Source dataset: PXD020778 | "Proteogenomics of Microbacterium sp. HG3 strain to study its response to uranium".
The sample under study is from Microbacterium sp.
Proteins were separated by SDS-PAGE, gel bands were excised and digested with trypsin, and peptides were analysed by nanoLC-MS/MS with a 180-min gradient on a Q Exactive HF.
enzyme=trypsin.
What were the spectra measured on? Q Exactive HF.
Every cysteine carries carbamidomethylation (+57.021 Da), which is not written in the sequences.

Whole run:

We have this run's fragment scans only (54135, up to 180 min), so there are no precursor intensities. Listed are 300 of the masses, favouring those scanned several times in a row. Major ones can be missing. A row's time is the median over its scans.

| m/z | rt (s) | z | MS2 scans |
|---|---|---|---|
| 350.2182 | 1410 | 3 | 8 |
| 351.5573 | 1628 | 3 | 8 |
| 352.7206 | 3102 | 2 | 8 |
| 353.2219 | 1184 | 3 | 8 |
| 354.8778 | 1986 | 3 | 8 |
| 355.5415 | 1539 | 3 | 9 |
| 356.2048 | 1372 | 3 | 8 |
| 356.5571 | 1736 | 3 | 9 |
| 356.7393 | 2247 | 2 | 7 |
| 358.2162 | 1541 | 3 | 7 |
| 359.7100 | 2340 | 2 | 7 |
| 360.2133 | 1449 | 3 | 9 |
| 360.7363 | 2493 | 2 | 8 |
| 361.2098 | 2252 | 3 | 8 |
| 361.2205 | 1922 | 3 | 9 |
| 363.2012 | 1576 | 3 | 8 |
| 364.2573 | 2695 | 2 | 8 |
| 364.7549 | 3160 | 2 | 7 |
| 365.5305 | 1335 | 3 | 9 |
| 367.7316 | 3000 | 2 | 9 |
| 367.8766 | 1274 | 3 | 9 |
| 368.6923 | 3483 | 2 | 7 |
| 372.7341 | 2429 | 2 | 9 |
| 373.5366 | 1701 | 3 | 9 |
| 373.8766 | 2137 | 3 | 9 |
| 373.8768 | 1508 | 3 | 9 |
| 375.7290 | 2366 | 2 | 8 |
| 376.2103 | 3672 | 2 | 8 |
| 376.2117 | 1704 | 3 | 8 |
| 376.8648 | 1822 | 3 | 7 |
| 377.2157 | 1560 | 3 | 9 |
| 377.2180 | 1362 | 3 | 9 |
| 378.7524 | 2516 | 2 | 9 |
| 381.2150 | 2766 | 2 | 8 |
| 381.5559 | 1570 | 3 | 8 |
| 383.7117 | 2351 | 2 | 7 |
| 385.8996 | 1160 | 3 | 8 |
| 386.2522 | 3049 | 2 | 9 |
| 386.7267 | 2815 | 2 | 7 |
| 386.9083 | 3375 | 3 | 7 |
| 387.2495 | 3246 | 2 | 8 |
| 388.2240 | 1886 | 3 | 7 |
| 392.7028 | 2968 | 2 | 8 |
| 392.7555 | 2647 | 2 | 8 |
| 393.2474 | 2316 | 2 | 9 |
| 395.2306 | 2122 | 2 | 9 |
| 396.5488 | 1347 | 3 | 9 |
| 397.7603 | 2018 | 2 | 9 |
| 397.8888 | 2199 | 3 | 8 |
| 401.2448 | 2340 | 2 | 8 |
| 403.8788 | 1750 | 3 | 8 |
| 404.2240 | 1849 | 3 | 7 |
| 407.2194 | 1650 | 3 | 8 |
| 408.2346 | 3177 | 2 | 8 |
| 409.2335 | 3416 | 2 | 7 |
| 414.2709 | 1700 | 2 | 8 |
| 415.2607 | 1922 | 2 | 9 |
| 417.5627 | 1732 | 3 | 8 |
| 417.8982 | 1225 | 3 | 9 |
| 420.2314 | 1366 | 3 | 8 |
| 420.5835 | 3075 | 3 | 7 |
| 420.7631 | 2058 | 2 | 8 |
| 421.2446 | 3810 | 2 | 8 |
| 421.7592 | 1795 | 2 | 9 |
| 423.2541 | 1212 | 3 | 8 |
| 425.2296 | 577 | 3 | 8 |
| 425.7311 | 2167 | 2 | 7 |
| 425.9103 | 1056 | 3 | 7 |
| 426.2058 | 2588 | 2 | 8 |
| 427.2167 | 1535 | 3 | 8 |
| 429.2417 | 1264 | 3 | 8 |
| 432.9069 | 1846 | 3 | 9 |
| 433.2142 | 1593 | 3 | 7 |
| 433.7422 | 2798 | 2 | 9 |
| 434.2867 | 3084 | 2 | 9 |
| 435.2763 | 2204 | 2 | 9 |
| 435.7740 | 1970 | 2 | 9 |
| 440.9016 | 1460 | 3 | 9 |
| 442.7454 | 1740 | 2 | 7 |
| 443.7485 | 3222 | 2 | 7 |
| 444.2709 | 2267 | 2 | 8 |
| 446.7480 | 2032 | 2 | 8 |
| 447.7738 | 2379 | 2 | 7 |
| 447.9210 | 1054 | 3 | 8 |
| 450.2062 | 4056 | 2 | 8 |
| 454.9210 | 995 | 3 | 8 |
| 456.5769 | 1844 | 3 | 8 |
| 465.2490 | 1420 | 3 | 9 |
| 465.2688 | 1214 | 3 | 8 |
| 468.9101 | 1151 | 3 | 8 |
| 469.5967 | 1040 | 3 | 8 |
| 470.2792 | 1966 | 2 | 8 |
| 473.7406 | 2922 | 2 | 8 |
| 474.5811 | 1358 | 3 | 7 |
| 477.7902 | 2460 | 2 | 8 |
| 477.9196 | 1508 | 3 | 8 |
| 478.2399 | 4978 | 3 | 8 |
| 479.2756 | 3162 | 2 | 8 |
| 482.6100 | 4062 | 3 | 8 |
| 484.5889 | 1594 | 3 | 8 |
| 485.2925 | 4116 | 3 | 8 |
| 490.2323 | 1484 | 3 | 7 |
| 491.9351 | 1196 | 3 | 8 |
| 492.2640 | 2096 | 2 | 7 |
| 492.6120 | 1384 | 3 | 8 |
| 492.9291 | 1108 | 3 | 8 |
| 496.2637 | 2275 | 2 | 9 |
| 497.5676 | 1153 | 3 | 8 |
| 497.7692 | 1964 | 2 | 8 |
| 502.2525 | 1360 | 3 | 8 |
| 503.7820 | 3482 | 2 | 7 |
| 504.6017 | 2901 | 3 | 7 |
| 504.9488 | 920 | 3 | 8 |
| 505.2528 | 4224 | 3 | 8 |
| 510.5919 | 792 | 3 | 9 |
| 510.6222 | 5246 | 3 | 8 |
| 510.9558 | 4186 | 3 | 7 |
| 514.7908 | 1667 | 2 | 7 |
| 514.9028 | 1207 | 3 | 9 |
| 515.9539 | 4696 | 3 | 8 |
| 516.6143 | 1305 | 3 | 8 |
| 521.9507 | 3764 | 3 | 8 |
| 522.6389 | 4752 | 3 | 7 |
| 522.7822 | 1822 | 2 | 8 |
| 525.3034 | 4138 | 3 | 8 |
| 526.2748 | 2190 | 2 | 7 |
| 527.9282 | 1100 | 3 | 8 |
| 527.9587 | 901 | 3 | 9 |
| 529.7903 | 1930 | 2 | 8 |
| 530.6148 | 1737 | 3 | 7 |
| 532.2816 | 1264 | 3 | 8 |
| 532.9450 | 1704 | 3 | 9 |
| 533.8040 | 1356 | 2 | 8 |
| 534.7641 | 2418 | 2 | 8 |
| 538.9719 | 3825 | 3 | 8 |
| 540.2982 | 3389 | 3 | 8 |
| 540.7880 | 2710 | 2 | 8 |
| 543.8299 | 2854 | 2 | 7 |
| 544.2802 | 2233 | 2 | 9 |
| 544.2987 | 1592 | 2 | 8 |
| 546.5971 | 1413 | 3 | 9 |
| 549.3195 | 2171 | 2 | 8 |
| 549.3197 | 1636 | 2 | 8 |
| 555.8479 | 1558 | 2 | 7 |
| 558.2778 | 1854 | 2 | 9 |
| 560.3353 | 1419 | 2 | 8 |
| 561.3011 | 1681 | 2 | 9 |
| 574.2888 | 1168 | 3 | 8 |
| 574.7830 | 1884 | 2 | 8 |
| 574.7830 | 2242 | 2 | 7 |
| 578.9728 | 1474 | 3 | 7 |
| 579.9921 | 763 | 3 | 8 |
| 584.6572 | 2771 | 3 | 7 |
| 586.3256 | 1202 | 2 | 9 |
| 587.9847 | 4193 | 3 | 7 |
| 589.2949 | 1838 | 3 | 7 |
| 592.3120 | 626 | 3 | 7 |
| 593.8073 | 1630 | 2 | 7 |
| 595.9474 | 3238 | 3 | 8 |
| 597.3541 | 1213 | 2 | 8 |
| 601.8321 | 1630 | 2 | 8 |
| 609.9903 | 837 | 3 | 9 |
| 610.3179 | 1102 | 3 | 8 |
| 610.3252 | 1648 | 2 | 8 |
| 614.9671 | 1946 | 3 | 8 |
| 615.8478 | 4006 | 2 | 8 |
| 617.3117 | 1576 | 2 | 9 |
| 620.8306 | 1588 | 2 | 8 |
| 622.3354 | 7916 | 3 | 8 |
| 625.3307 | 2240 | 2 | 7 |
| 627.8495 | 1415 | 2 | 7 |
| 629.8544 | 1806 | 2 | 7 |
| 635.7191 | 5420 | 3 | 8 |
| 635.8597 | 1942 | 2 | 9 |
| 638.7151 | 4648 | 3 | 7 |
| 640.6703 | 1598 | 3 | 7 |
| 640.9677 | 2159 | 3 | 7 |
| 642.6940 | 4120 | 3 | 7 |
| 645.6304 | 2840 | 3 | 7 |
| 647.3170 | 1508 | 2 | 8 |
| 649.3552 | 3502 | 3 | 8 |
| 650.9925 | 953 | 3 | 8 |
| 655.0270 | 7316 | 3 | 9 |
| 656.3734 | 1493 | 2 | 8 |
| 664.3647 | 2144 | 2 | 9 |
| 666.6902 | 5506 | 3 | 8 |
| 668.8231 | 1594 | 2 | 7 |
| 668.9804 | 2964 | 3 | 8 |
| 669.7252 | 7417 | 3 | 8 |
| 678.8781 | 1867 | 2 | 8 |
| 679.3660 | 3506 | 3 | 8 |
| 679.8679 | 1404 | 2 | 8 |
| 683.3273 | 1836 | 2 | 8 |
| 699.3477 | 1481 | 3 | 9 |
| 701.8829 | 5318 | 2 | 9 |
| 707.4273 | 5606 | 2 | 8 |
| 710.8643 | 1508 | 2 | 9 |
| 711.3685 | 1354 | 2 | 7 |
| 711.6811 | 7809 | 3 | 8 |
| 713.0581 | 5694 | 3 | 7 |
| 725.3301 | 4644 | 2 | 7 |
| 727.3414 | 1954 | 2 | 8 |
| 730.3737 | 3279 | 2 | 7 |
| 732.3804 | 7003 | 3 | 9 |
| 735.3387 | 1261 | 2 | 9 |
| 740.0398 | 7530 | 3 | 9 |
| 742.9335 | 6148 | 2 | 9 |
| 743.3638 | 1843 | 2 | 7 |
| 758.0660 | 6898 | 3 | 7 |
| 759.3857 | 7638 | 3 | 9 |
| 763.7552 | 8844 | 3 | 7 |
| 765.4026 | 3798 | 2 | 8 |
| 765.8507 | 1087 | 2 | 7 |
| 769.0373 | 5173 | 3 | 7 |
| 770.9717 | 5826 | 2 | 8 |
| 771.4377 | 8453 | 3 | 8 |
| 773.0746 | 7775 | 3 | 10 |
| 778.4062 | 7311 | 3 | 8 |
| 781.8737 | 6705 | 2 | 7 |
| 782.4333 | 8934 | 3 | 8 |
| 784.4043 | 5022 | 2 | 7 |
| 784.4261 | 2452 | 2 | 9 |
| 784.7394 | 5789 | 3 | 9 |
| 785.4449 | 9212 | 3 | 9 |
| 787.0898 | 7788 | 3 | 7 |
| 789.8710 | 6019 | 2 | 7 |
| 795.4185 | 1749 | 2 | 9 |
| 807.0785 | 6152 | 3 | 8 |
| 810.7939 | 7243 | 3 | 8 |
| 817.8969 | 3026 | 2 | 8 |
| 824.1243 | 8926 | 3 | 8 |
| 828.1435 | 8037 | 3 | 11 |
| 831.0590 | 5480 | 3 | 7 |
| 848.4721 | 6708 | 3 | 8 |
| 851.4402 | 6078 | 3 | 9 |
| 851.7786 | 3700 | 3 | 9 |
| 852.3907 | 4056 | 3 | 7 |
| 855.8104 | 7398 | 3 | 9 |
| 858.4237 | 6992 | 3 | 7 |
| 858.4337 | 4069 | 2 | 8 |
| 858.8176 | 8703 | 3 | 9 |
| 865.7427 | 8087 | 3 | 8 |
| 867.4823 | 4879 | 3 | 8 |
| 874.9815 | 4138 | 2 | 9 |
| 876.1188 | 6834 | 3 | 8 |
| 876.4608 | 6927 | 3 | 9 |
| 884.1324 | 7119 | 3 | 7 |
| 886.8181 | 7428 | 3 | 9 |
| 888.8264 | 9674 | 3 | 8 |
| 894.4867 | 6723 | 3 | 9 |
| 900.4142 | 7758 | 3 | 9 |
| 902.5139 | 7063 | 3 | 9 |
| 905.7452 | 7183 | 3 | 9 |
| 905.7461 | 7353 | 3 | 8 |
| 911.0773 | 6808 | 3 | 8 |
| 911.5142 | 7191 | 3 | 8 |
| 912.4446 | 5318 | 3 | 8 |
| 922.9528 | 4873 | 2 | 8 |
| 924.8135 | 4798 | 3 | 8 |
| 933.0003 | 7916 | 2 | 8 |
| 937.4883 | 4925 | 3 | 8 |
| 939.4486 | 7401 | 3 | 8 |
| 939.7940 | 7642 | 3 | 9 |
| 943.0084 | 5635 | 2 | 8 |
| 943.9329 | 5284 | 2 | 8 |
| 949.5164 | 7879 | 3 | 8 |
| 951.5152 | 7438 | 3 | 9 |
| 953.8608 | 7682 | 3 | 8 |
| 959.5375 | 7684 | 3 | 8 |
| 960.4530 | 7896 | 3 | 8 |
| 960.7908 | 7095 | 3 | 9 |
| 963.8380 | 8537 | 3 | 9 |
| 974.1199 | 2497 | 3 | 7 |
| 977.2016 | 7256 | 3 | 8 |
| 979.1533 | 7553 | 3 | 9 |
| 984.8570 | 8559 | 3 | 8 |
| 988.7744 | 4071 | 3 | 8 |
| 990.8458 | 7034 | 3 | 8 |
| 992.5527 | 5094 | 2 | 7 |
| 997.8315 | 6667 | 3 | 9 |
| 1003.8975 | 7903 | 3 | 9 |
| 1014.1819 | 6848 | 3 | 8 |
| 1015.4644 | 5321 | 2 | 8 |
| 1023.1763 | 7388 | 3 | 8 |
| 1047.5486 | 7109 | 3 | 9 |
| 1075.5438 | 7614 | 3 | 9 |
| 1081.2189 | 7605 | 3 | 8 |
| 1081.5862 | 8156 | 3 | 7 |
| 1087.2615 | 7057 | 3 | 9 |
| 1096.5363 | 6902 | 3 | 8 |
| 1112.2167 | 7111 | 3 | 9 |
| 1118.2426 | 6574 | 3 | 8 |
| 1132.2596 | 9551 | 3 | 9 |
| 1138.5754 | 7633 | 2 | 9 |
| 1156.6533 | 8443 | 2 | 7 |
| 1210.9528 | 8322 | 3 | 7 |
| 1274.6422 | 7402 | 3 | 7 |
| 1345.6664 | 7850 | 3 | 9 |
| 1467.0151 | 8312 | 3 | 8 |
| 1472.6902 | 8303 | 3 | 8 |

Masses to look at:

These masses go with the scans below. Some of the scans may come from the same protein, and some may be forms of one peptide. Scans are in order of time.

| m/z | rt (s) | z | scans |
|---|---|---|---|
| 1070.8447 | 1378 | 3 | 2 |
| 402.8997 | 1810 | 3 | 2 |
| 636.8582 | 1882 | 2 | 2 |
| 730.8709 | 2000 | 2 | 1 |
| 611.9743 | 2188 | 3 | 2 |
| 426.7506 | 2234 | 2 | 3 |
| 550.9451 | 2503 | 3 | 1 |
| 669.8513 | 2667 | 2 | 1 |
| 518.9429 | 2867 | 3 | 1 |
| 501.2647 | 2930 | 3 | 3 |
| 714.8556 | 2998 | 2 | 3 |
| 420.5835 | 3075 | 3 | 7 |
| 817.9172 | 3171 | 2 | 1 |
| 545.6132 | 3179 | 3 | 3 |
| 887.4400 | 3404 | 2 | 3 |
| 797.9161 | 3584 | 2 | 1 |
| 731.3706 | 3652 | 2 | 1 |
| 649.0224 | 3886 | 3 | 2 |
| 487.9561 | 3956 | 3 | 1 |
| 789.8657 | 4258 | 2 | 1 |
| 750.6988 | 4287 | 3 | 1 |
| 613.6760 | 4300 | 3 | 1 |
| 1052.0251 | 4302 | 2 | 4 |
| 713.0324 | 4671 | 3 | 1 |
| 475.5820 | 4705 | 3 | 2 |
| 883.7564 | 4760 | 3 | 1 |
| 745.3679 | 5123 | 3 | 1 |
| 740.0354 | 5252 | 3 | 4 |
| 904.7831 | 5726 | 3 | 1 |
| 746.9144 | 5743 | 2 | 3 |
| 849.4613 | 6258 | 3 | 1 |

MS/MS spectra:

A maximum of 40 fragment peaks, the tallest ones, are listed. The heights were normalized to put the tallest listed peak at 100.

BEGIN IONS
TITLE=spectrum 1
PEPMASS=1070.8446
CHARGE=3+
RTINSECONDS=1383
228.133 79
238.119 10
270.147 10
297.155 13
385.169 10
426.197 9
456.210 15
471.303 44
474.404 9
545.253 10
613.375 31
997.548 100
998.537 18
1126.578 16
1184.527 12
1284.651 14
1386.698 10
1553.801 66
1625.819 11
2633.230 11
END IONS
Hits: {"NLSETQNEQSAPASEAPATSAEPTGEAAPARK": "high, 90%"}
Peaks accounted for:
471.30: y4
613.38: y6
997.55: y10
1126.58: y11
1284.65: y13
1553.80: y16
228.13: b2
545.25: b5
297.16: b3-18
426.20: b4-18
1184.53: b11-18
385.17: internal PASE
456.21: internal PASEA

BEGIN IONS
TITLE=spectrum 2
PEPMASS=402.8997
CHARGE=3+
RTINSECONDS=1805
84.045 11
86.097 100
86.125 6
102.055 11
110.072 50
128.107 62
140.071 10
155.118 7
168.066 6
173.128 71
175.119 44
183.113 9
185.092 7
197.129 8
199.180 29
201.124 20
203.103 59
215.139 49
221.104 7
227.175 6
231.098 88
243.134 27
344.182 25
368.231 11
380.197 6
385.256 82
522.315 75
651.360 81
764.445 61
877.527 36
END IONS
Hits: {"VTELIEHPLR": "very high, 99%"}
Source protein: Dihydrolipoamide acetyltransferase component of pyruvate dehydrogenase complex (F6W70_14760, A0AAD3ZYM6, Microbacterium maritypicum)
Peaks accounted for:
175.12: y1
385.26: y3
522.32: y4
651.36: y5
764.45: y6
877.53: y7
201.12: b2
368.23: y3-17
183.11: b2-18
173.13: a2
199.18: internal LI-28
203.10: internal TE-28
215.14: internal EL-28
227.18: internal LI
231.10: internal TE
243.13: internal EL
344.18: internal TEL
84.05: immonium E-18
86.10: immonium L/I
102.06: immonium E
110.07: immonium H

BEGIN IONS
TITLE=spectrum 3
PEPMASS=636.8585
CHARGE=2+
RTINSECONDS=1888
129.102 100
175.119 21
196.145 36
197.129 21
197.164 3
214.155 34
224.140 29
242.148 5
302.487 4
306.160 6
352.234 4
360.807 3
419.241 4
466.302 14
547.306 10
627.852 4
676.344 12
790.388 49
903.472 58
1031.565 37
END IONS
Hits: {"QLKLNEQIMR": "very high, 99%"}
Source protein: 30S ribosomal protein S6 (rpsF, A0ACD4B662, Microbacterium maritypicum)
Peaks accounted for:
175.12: y1
306.16: y2
419.24: y3
547.31: y4
676.34: y5
790.39: y6
903.47: y7
1031.57: y8
242.15: b2
224.14: b2-18
352.23: b3-18
466.30: b4-17
214.16: a2
627.85: precursor-18^2

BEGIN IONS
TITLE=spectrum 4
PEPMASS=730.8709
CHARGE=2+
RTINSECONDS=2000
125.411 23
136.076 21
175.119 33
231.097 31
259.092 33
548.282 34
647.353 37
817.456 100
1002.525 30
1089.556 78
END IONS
Hits: {"EELSNAGLVSTGQR": "very high, 99%"}
Source protein: DNA primase (dnaG, A0ACD4BBE6, Microbacterium maritypicum)
Peaks accounted for:
175.12: y1
548.28: y5
647.35: y6
817.46: y8
1002.53: y10
1089.56: y11
259.09: b2
231.10: a2

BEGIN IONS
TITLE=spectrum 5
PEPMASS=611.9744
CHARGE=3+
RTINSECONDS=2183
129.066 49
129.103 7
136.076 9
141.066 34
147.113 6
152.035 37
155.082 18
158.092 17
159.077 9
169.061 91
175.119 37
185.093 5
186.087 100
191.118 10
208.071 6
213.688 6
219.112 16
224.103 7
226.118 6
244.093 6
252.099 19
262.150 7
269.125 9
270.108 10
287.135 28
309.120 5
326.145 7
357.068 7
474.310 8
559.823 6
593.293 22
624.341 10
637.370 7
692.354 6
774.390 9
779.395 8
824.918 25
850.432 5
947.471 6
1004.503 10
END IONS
Hits: {"GQTGQDEPVREYVLSR": "very high, 99%"}
Peaks accounted for:
175.12: y1
262.15: y2
474.31: y4
637.37: y5
559.82: y9^2
624.34: y10^2
774.39: y13^2
824.92: y14^2
186.09: b2
287.14: b3
169.06: b2-17
269.13: b3-18
270.11: b3-17
326.15: b4-18
158.09: a2
141.07: internal TG-18
159.08: internal TG
244.09: internal QD
136.08: immonium Y

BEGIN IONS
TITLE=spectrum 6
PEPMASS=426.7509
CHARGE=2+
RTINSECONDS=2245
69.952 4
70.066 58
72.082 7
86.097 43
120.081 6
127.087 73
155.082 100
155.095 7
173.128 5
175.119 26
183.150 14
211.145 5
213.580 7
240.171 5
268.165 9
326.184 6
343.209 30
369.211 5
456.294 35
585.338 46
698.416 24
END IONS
Hits: {"GPLELPAR": "very high, 99%"}
Source protein: Alpha/beta hydrolase (PWF71_08835, A0AAJ5V9P6, Microbacterium maritypicum)
Peaks accounted for:
175.12: y1
343.21: y3
456.29: y4
585.34: y5
698.42: y6
155.08: b2
268.17: b3
326.18: y3-17
127.09: a2
240.17: a3
183.15: internal PL-28
211.15: internal PL
70.07: immonium P
86.10: immonium L/I

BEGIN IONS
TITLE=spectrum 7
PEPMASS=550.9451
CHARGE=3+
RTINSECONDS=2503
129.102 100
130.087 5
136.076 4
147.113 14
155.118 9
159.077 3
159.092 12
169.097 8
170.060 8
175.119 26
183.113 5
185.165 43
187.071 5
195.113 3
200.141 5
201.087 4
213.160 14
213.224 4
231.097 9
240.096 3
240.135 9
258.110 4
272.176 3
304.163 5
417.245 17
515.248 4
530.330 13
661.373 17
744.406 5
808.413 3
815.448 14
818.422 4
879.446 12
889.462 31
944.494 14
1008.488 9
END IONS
Hits: {"KADAEKEAM[Oxidation]MLLER": "high, 95%"}
Source protein: Amino acid ABC transporter ATP-binding protein (NMQ05_06630, A0ACD4BBJ2, Microbacterium maritypicum)
Peaks accounted for:
175.12: y1
304.16: y2
417.25: y3
530.33: y4
661.37: y5
808.41: y6
879.45: y7
1008.49: y8
200.14: b2
515.25: b5
744.41: y6-64
815.45: y7-64
944.49: y8-64
183.11: b2-17
258.11: internal ADA

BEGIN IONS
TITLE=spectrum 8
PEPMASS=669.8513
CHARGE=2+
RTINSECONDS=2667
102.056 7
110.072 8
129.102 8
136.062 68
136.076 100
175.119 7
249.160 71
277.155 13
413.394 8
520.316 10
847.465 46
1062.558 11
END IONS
Hits: {"YLNTPETPIYK": "high, 85%", "YLNTPETPLYK": "very low, 5%"}
The sequence fits with Ile and with Leu.
Source protein: DNA primase (dnaG, A0ACD4BBE6, Microbacterium maritypicum)
Peaks accounted for under the best match:
520.32: y4
847.47: y7
1062.56: y9
277.16: b2
129.10: y1-18
249.16: a2
102.06: immonium E
136.08: immonium Y

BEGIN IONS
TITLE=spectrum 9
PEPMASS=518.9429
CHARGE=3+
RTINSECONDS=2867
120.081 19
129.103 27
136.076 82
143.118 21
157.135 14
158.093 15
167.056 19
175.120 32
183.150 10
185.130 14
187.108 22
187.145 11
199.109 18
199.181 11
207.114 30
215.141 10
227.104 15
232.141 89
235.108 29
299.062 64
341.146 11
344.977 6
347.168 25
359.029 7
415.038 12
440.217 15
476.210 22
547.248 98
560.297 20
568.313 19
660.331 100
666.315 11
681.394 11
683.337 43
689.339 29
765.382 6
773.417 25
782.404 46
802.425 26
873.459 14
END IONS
Hits: {"DVKPENVLLAEDGR": "very high, 99%"}
Source protein: non-specific serine/threonine protein kinase (MLI01_10980, A0A4Y4B8J4, Microbacterium maritypicum)
Peaks accounted for:
175.12: y1
232.14: y2
347.17: y3
476.21: y4
547.25: y5
660.33: y6
773.42: y7
683.34: b6
782.40: b7
158.09: y1-17
666.32: b6-17
765.38: b7-17
187.11: a2
157.14: internal LA-28
185.13: internal LA
199.11: internal PE-28
227.10: internal PE
341.15: internal PEN
440.22: internal PENV
Probably co-isolated: YAIEQWAR/2 at m/z 518.76, with b2 235.11, y4 560.30, y5 689.34, y6 802.43, y7 873.46

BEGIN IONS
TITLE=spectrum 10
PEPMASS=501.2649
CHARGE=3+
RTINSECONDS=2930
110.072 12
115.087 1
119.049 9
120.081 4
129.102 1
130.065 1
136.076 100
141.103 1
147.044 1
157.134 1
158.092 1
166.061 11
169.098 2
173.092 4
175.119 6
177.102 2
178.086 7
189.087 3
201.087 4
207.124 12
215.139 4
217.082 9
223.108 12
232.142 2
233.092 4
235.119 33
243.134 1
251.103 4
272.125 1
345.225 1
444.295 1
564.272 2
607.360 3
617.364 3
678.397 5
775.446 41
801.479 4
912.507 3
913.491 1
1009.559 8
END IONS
Hits: {"YSELPHPAYVLGR": "very high, 99%"}
Source protein: DUF262 domain-containing protein (PWF71_07480, A0AAJ5VE26, Microbacterium maritypicum)
Peaks accounted for:
175.12: y1
232.14: y2
345.23: y3
444.30: y4
607.36: y5
678.40: y6
775.45: y7
912.51: y8
1009.56: y9
251.10: b2
158.09: y1-17
233.09: b2-18
223.11: a2
141.10: internal PA-28
169.10: internal PA
189.09: internal SE-28
207.12: internal PH-28
215.14: internal EL-28
217.08: internal SE
235.12: internal PH
243.13: internal EL
110.07: immonium H
136.08: immonium Y

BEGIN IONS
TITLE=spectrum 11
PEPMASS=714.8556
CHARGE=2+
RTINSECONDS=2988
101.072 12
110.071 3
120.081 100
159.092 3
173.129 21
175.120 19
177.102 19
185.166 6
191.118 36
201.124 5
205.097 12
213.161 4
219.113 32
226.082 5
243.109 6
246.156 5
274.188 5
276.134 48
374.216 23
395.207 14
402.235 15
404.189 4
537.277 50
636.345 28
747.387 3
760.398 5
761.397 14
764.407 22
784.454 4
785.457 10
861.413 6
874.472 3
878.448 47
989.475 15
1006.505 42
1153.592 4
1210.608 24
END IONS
Hits: {"FAGFQNQVYGAAR": "very high, 99%"}
Peaks accounted for:
175.12: y1
246.16: y2
374.22: y4
537.28: y5
636.35: y6
764.41: y7
878.45: y8
1006.51: y9
1153.59: y10
1210.61: y11
219.11: b2
276.13: b3
747.39: y7-17
861.41: y8-17
989.48: y9-17
191.12: a2
177.10: internal GF-28
205.10: internal GF
243.11: internal QN
101.07: immonium Q
120.08: immonium F

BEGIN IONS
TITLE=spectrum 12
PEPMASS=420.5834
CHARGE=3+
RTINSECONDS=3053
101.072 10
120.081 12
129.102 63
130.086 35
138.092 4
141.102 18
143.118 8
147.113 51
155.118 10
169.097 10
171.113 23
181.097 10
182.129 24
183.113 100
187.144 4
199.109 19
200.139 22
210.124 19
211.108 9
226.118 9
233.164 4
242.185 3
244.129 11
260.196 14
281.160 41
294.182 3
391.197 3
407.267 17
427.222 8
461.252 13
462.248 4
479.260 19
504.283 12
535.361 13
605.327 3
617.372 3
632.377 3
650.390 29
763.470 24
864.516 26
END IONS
Hits: {"QVAPTLDKFLK": "very high, 99%"}
Peaks accounted for:
147.11: y1
260.20: y2
407.27: y3
535.36: y4
650.39: y5
763.47: y6
864.52: y7
129.10: y1-18
130.09: y1-17
242.19: y2-18
632.38: y5-18
210.12: b2-18
211.11: b2-17
281.16: b3-18
479.26: b5-18
101.07: a1
200.14: a2
141.10: internal AP-28
143.12: internal VA-28
169.10: internal AP
171.11: internal VA
181.10: internal PT-18
199.11: internal PT
244.13: internal DK
391.20: internal DKF
427.22: internal PTLD
504.28: internal LDKF
120.08: immonium F

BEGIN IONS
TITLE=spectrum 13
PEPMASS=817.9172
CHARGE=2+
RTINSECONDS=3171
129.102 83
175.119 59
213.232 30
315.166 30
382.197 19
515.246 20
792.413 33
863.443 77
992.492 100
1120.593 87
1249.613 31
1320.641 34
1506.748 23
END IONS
Relative to scan 7, the neutral mass is about 15.99 Da lighter. The peaks in common include that scan's b5 and y1. Shifted by that mass: that scan's y6 to 792.41, y7 to 863.44, y8 to 992.49.
Hits: {"KADAEKEAMMLLER": "very high, 99%"}
Source protein: Amino acid ABC transporter ATP-binding protein (NMQ05_06630, A0ACD4BBJ2, Microbacterium maritypicum)
Peaks accounted for:
175.12: y1
792.41: y6
863.44: y7
992.49: y8
1120.59: y9
1249.61: y10
1320.64: y11
1506.75: y13
315.17: b3
515.25: b5

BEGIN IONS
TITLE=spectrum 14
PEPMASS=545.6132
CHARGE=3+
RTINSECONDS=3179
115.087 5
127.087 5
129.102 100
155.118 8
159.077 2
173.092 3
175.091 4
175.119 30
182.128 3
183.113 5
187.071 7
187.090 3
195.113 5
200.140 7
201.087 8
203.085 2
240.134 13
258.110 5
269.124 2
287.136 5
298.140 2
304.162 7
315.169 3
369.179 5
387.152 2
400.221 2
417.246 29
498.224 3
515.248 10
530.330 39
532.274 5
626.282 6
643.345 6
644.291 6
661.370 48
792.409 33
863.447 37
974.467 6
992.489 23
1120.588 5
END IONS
Same neutral mass as scan 13, in a different charge state and at about the same time. The peaks in common include scan 13's b3, b5, y1, y6, y7, y8 and y9.
Hits: {"KADAEKEAMMLLER": "very high, 99%"}
Source protein: Amino acid ABC transporter ATP-binding protein (NMQ05_06630, A0ACD4BBJ2, Microbacterium maritypicum)
Peaks accounted for:
175.12: y1
304.16: y2
417.25: y3
530.33: y4
661.37: y5
792.41: y6
863.45: y7
992.49: y8
1120.59: y9
200.14: b2
315.17: b3
515.25: b5
643.35: b6
974.47: b9
287.14: y2-17
400.22: y3-17
182.13: b2-18
183.11: b2-17
298.14: b3-17
369.18: b4-17
498.22: b5-17
159.08: internal AD-28
173.09: internal AE-28
175.09: internal AM-28
187.07: internal AD
201.09: internal AE
203.09: internal AM
258.11: internal ADA
387.15: internal ADAE

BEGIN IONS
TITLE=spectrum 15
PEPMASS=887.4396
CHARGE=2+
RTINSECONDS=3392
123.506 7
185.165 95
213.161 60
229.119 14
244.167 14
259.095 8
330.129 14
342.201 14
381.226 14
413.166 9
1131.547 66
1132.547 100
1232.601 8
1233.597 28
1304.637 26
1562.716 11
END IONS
Hits: {"IVEEATPEEFFTHPK": "high, 90%"}
Source protein: Amino acid ABC transporter ATP-binding protein (NMQ05_06630, A0ACD4BBJ2, Microbacterium maritypicum)
Peaks accounted for:
244.17: y2
381.23: y3
1131.55: y9
1232.60: y10
213.16: b2
342.20: b3
185.17: a2
229.12: internal VE
259.10: internal EE
330.13: internal EEA

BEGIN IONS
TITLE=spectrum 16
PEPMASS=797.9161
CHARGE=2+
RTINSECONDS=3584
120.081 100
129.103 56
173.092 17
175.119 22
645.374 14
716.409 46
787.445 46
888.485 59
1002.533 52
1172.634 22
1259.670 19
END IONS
Hits: {"STFSGLNTAASGLAAAR": "very high, 99%"}
Peaks accounted for:
175.12: y1
645.37: y7
716.41: y8
787.45: y9
888.49: y10
1002.53: y11
1172.63: y13
1259.67: y14
173.09: internal TA
120.08: immonium F

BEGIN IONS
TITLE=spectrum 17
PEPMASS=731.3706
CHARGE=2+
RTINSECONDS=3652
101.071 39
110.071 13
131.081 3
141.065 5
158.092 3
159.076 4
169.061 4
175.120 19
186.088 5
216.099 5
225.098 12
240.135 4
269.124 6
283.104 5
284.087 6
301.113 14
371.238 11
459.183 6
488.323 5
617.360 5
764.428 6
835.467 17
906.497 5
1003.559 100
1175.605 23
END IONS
Hits: {"ASQGDPAAFEVLTR": "very high, 99%"}
Peaks accounted for:
175.12: y1
488.32: y4
617.36: y5
764.43: y6
835.47: y7
906.50: y8
1003.56: y9
1175.61: y11
159.08: b2
459.18: b5
158.09: y1-17
371.24: y3-18
141.07: b2-18
269.12: b3-18
131.08: a2
186.09: internal QG
216.10: internal SQ
240.14: internal PAA
301.11: internal QGD
101.07: immonium Q

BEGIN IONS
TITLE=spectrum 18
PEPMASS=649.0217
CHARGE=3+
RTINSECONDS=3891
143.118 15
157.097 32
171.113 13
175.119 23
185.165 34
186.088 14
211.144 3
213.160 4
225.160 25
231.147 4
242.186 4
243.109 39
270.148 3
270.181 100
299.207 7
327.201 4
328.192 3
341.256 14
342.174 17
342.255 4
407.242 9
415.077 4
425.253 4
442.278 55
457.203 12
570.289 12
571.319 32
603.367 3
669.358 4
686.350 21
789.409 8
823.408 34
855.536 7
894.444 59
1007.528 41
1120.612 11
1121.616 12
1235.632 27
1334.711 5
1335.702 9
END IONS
Hits: {"VGLVGGQVDIIAHDEPGIR": "very high, 99%"}
Source protein: DUF4097 domain-containing protein (F6W70_11815, A0AAD3X0Q0, Microbacterium maritypicum)
Peaks accounted for:
175.12: y1
442.28: y4
571.32: y5
686.35: y6
823.41: y7
894.44: y8
1007.53: y9
1120.61: y10
1235.63: y11
1334.71: y12
157.10: b2
270.18: b3
425.25: y4-17
242.19: a3
143.12: internal GL-28
171.11: internal GL
185.17: internal LV-28
186.09: internal GQ
213.16: internal LV
243.11: internal GGQ
327.20: internal GLVG
1121.62: y10 iso1

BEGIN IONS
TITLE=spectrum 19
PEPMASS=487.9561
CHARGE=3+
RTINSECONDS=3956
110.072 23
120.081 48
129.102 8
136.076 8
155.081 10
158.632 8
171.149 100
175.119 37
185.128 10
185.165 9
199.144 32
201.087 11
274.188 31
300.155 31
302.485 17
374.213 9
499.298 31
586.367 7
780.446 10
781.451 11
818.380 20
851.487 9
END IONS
Hits: {"VVLADLAGHVIAQR": "high, 90%"}
Peaks accounted for:
175.12: y1
374.21: y3
586.37: y5
780.45: y7
851.49: y8
199.14: b2
171.15: a2
185.13: internal LA
300.16: internal LAD
110.07: immonium H

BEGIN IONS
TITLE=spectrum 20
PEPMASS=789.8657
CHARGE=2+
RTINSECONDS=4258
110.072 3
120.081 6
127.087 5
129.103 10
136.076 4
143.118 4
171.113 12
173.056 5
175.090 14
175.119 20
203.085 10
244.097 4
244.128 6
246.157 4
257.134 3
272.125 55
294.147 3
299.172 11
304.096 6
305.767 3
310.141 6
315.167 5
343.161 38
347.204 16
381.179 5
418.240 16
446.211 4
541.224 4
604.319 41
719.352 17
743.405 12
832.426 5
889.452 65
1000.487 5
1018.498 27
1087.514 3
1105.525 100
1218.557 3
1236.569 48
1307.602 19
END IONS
Hits: {"GDVAMSEGLDWATAR": "very high, 99%"}
Peaks accounted for:
175.12: y1
246.16: y2
347.20: y3
418.24: y4
604.32: y5
719.35: y6
832.43: y7
889.45: y8
1018.50: y9
1105.53: y10
1236.57: y11
1307.60: y12
173.06: b2
272.13: b3
343.16: b4
1000.49: y9-18
1087.51: y10-18
1218.56: y11-18
244.13: a3
315.17: a4
143.12: internal VA-28
171.11: internal VA
175.09: internal AM-28
203.09: internal AM

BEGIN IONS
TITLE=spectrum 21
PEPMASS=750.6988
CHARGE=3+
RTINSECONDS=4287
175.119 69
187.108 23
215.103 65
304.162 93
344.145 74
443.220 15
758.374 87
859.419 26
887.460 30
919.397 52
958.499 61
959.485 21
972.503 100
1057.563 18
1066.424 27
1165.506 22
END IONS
Hits: {"M[Oxidation]THQYELM[Oxidation]VILTPEIDER": "high, 90%"}
Source protein: 30S ribosomal protein S6 (rpsF, A0ACD4B662, Microbacterium maritypicum)
Peaks accounted for:
175.12: y1
304.16: y2
758.37: y6
859.42: y7
972.50: y8
919.40: b7
1066.42: b8
1165.51: b9

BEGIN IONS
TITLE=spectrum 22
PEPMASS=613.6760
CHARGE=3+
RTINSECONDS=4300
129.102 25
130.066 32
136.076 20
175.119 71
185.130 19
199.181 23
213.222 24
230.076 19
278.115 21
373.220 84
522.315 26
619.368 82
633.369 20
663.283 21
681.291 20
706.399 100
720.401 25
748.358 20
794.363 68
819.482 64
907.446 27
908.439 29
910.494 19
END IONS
Hits: {"EHDIEGIILLSPPLHR": "very high, 99%"}
Source protein: Alpha/beta hydrolase (PWF71_08835, A0AAJ5V9P6, Microbacterium maritypicum)
Peaks accounted for:
175.12: y1
522.32: y4
619.37: y5
706.40: y6
819.48: y7
681.29: b6
794.36: b7
907.45: b8
663.28: b6-18

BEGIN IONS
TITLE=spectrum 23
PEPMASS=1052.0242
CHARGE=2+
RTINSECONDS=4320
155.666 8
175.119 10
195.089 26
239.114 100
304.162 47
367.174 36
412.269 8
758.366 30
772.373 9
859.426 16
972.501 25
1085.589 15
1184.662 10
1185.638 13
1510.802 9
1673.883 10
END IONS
Compared with scan 21, this peptide measures about 147.04 Da lighter. Recurring here: scan 21's y1, y2, y6, y7 and y8. Moved by the same mass: that scan's b7 to 772.37 (b6 here).
Hits: {"THQYELM[Oxidation]VILTPEIDER": "very high, 99%"}
Source protein: 30S ribosomal protein S6 (rpsF, A0ACD4B662, Microbacterium maritypicum)
Peaks accounted for:
175.12: y1
304.16: y2
758.37: y6
859.43: y7
972.50: y8
1085.59: y9
1184.66: y10
239.11: b2
367.17: b3
772.37: b6

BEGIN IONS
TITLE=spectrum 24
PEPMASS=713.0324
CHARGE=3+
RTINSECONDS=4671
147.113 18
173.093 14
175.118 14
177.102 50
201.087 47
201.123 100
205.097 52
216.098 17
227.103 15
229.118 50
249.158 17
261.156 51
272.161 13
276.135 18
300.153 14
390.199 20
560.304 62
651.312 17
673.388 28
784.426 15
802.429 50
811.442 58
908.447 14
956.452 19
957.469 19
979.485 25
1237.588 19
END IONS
Hits: {"DIGIAHDSVAEQVELGIEGGK": "high, 90%"}
Peaks accounted for:
147.11: y1
261.16: y3
390.20: y4
560.30: y6
673.39: y7
802.43: y8
229.12: b2
908.45: b9
979.49: b10
784.43: y8-18
201.12: a2
173.09: internal AE-28
201.09: internal AE
300.15: internal VAE

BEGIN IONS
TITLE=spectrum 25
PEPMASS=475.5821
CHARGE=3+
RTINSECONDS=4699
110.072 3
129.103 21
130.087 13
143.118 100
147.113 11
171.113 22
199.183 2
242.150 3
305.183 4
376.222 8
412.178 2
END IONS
Hits: {"LGDPIDSVHGMRK": "low, 60%"}
Source protein: Type VII secretion protein EccC (MTE01_09530, A0A4Y3QKG0, Microbacterium testaceum), if the peptide is right
Peaks accounted for:
147.11: y1
171.11: b2
129.10: y1-18
130.09: y1-17
143.12: a2
110.07: immonium H

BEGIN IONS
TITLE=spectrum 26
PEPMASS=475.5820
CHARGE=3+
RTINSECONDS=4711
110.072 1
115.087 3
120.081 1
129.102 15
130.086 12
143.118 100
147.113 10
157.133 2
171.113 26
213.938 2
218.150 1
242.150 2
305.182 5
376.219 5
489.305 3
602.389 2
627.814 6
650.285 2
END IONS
Hits: {"LGDPIDSVHGMRK": "low, 60%"}
Source protein: Type VII secretion protein EccC (MTE01_09530, A0A4Y3QKG0, Microbacterium testaceum), if the peptide is right
Peaks accounted for:
147.11: y1
627.81: y11^2
171.11: b2
129.10: y1-18
130.09: y1-17
143.12: a2
110.07: immonium H

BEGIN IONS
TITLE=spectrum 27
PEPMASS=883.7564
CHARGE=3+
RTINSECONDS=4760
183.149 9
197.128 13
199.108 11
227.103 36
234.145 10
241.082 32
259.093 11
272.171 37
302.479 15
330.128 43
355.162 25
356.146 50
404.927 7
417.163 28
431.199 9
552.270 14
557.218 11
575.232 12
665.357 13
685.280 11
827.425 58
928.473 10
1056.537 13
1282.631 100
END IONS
Hits: {"[Acetyl]-TDASGTQPEEPVIPEQTPSLEEPR": "high, 90%"}
Peaks accounted for:
272.17: y2
827.43: y7
928.47: y8
1056.54: y9
1282.63: y11
259.09: b2
330.13: b3
417.16: b4
575.23: b6
241.08: b2-18
557.22: b6-18
685.28: b7-18
197.13: internal PV
199.11: internal TP
227.10: internal PE
355.16: internal QPE
356.15: internal PEE
552.27: internal PEEPV
665.36: internal PEEPVI

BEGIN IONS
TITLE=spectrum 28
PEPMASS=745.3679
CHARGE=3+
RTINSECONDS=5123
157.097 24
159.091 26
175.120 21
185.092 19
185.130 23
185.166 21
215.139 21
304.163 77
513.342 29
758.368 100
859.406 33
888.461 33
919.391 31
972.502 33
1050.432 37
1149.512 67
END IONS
Against scan 21, the neutral mass is about 15.99 Da lighter. The peaks in common include scan 21's b7, y1, y2, y6, y7 and y8. Shifted by that mass: that scan's b8 to 1050.43, b9 to 1149.51.
Hits: {"M[Oxidation]THQYELMVILTPEIDER": "high, 85%"}
Source protein: 30S ribosomal protein S6 (rpsF, A0ACD4B662, Microbacterium maritypicum)
Peaks accounted for:
175.12: y1
304.16: y2
758.37: y6
859.41: y7
972.50: y8
919.39: b7
1050.43: b8
1149.51: b9
185.09: b2-64
215.14: internal LT

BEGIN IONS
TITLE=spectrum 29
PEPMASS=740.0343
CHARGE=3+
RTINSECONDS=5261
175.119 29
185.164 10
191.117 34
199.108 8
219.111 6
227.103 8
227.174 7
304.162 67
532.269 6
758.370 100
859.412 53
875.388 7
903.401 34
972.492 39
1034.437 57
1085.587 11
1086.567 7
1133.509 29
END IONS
Relative to scan 28, this peptide measures about 16.00 Da lighter. The peaks in common include scan 28's y1, y2, y6, y7 and y8. Moved by the same mass: scan 28's b7 to 903.40, b8 to 1034.44, b9 to 1133.51.
Hits: {"MTHQYELMVILTPEIDER": "very high, 99%"}
Source protein: 30S ribosomal protein S6 (rpsF, A0ACD4B662, Microbacterium maritypicum)
Peaks accounted for:
175.12: y1
304.16: y2
532.27: y4
758.37: y6
859.41: y7
972.49: y8
1085.59: y9
903.40: b7
1034.44: b8
1133.51: b9
199.11: internal TP
227.10: internal PE
227.17: internal IL

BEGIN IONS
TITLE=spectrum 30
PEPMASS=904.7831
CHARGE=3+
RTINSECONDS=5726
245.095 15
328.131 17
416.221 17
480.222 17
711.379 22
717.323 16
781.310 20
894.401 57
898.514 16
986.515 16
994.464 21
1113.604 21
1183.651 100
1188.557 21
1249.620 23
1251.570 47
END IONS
Hits: {"ADGIAGHSVGEIAALVGSNVIDADTGM[Oxidation]R": "low, 60%"}
Peaks accounted for:
480.22: y4
781.31: y7
894.40: y8
1251.57: y12
994.46: b11
1249.62: b14
717.32: y7-64

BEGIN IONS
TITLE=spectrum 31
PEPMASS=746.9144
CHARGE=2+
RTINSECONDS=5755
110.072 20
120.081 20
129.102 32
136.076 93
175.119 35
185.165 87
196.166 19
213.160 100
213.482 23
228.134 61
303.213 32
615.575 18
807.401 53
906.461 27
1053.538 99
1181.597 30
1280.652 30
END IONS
Hits: {"VIVQFVETMTGIR": "very high, 99%"}
Source protein: ABC transporter ATP-binding protein (PWF71_04830, A0AAJ5VCY7, Microbacterium maritypicum)
Peaks accounted for:
175.12: y1
807.40: y7
1053.54: y9
1181.60: y10
213.16: b2
185.17: a2
228.13: internal VQ
120.08: immonium F

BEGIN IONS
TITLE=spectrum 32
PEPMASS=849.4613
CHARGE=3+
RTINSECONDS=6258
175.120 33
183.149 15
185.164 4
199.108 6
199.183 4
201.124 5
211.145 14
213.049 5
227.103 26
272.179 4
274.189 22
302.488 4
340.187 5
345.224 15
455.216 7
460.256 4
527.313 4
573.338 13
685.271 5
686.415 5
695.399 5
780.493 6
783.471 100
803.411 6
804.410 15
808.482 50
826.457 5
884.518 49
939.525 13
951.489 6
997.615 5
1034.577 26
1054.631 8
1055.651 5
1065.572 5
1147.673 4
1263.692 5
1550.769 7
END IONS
Hits: {"IWARPALPEIDDDGLTPILDAVR": "very high, 99%"}
Source protein: DUF262 domain-containing protein (PWF71_07480, A0AAJ5VE26, Microbacterium maritypicum)
Peaks accounted for:
175.12: y1
274.19: y2
345.22: y3
460.26: y4
573.34: y5
686.42: y6
783.47: y7
884.52: y8
997.62: y9
1054.63: y10
527.31: b4
695.40: b6
808.48: b7
1034.58: b9
1147.67: b10
272.18: a2
780.49: a7
183.15: internal LP-28
199.11: internal TP
211.15: internal LP
227.10: internal PE
340.19: internal LPE
455.22: internal PEID
685.27: internal PEIDDD

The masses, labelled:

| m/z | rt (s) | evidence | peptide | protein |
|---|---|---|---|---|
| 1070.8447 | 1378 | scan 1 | NLSETQNEQSAPASEAPATSAEPTGEAAPARK | - |
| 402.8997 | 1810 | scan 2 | VTELIEHPLR | Dihydrolipoamide acetyltransferase component of pyruvate dehydrogenase complex (A0AAD3ZYM6) |
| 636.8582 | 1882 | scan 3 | QLKLNEQIMR | rpsF |
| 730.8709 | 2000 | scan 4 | EELSNAGLVSTGQR | dnaG |
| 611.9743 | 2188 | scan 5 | GQTGQDEPVREYVLSR | - |
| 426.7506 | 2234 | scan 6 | GPLELPAR | Alpha/beta hydrolase (A0AAJ5V9P6) |
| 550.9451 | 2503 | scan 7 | KADAEKEAM[Oxidation]MLLER | Amino acid ABC transporter ATP-binding protein (A0ACD4BBJ2) |
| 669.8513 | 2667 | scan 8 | YLNTPETPIYK | dnaG |
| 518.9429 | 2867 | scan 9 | DVKPENVLLAEDGR | non-specific serine/threonine protein kinase (A0A4Y4B8J4) |
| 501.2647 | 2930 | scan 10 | YSELPHPAYVLGR | DUF262 domain-containing protein (A0AAJ5VE26) |
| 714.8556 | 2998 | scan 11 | FAGFQNQVYGAAR | - |
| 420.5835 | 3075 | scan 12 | QVAPTLDKFLK | - |
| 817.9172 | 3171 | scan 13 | KADAEKEAMMLLER | Amino acid ABC transporter ATP-binding protein (A0ACD4BBJ2) |
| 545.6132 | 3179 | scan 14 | KADAEKEAMMLLER | Amino acid ABC transporter ATP-binding protein (A0ACD4BBJ2) |
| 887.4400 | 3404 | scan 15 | IVEEATPEEFFTHPK | Amino acid ABC transporter ATP-binding protein (A0ACD4BBJ2) |
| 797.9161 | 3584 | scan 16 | STFSGLNTAASGLAAAR | - |
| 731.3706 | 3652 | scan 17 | ASQGDPAAFEVLTR | - |
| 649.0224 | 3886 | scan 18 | VGLVGGQVDIIAHDEPGIR | DUF4097 domain-containing protein (A0AAD3X0Q0) |
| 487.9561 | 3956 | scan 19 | VVLADLAGHVIAQR | - |
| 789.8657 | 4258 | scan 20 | GDVAMSEGLDWATAR | - |
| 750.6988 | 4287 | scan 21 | M[Oxidation]THQYELM[Oxidation]VILTPEIDER | rpsF |
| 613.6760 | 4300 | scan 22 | EHDIEGIILLSPPLHR | Alpha/beta hydrolase (A0AAJ5V9P6) |
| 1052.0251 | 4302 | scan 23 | THQYELM[Oxidation]VILTPEIDER | rpsF |
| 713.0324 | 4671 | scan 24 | DIGIAHDSVAEQVELGIEGGK | - |
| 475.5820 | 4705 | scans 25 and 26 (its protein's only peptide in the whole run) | LGDPIDSVHGMRK (uncertain) | Type VII secretion protein EccC (A0A4Y3QKG0), if the peptide is right (rests on one peptide) |
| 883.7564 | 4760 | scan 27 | [Acetyl]-TDASGTQPEEPVIPEQTPSLEEPR | - |
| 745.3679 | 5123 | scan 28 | M[Oxidation]THQYELMVILTPEIDER | rpsF |
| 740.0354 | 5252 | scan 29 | MTHQYELMVILTPEIDER | rpsF |
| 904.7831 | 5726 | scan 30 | ADGIAGHSVGEIAALVGSNVIDADTGM[Oxidation]R (uncertain) | - |
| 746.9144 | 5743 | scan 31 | VIVQFVETMTGIR | ABC transporter ATP-binding protein (A0AAJ5VCY7) |
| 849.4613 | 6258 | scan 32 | IWARPALPEIDDDGLTPILDAVR | DUF262 domain-containing protein (A0AAJ5VE26) |

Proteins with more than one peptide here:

- Scans 3, 21, 23, 28 and 29: 3 peptides of 30S ribosomal protein S6 (rpsF, A0ACD4B662, Microbacterium maritypicum). These scans cover residues 1-18 and 79-88 of its 122 residues.
- Scans 4 and 8: 2 peptides of DNA primase (dnaG, A0ACD4BBE6, Microbacterium maritypicum). These scans cover residues 178-191 and 229-239 of its 619 residues.
- Scans 6 and 22: 2 peptides of Alpha/beta hydrolase (PWF71_08835, A0AAJ5V9P6, Microbacterium maritypicum). These scans cover residues 7-14 and 139-154 of its 240 residues.
- Scans 7, 13, 14 and 15: 2 peptides of Amino acid ABC transporter ATP-binding protein (NMQ05_06630, A0ACD4BBJ2, Microbacterium maritypicum). These scans cover residues 116-129 and 220-234 of its 248 residues.
- Scans 10 and 32: 2 peptides of DUF262 domain-containing protein (PWF71_07480, A0AAJ5VE26, Microbacterium maritypicum). These scans cover residues 407-419 and 532-554 of its 667 residues.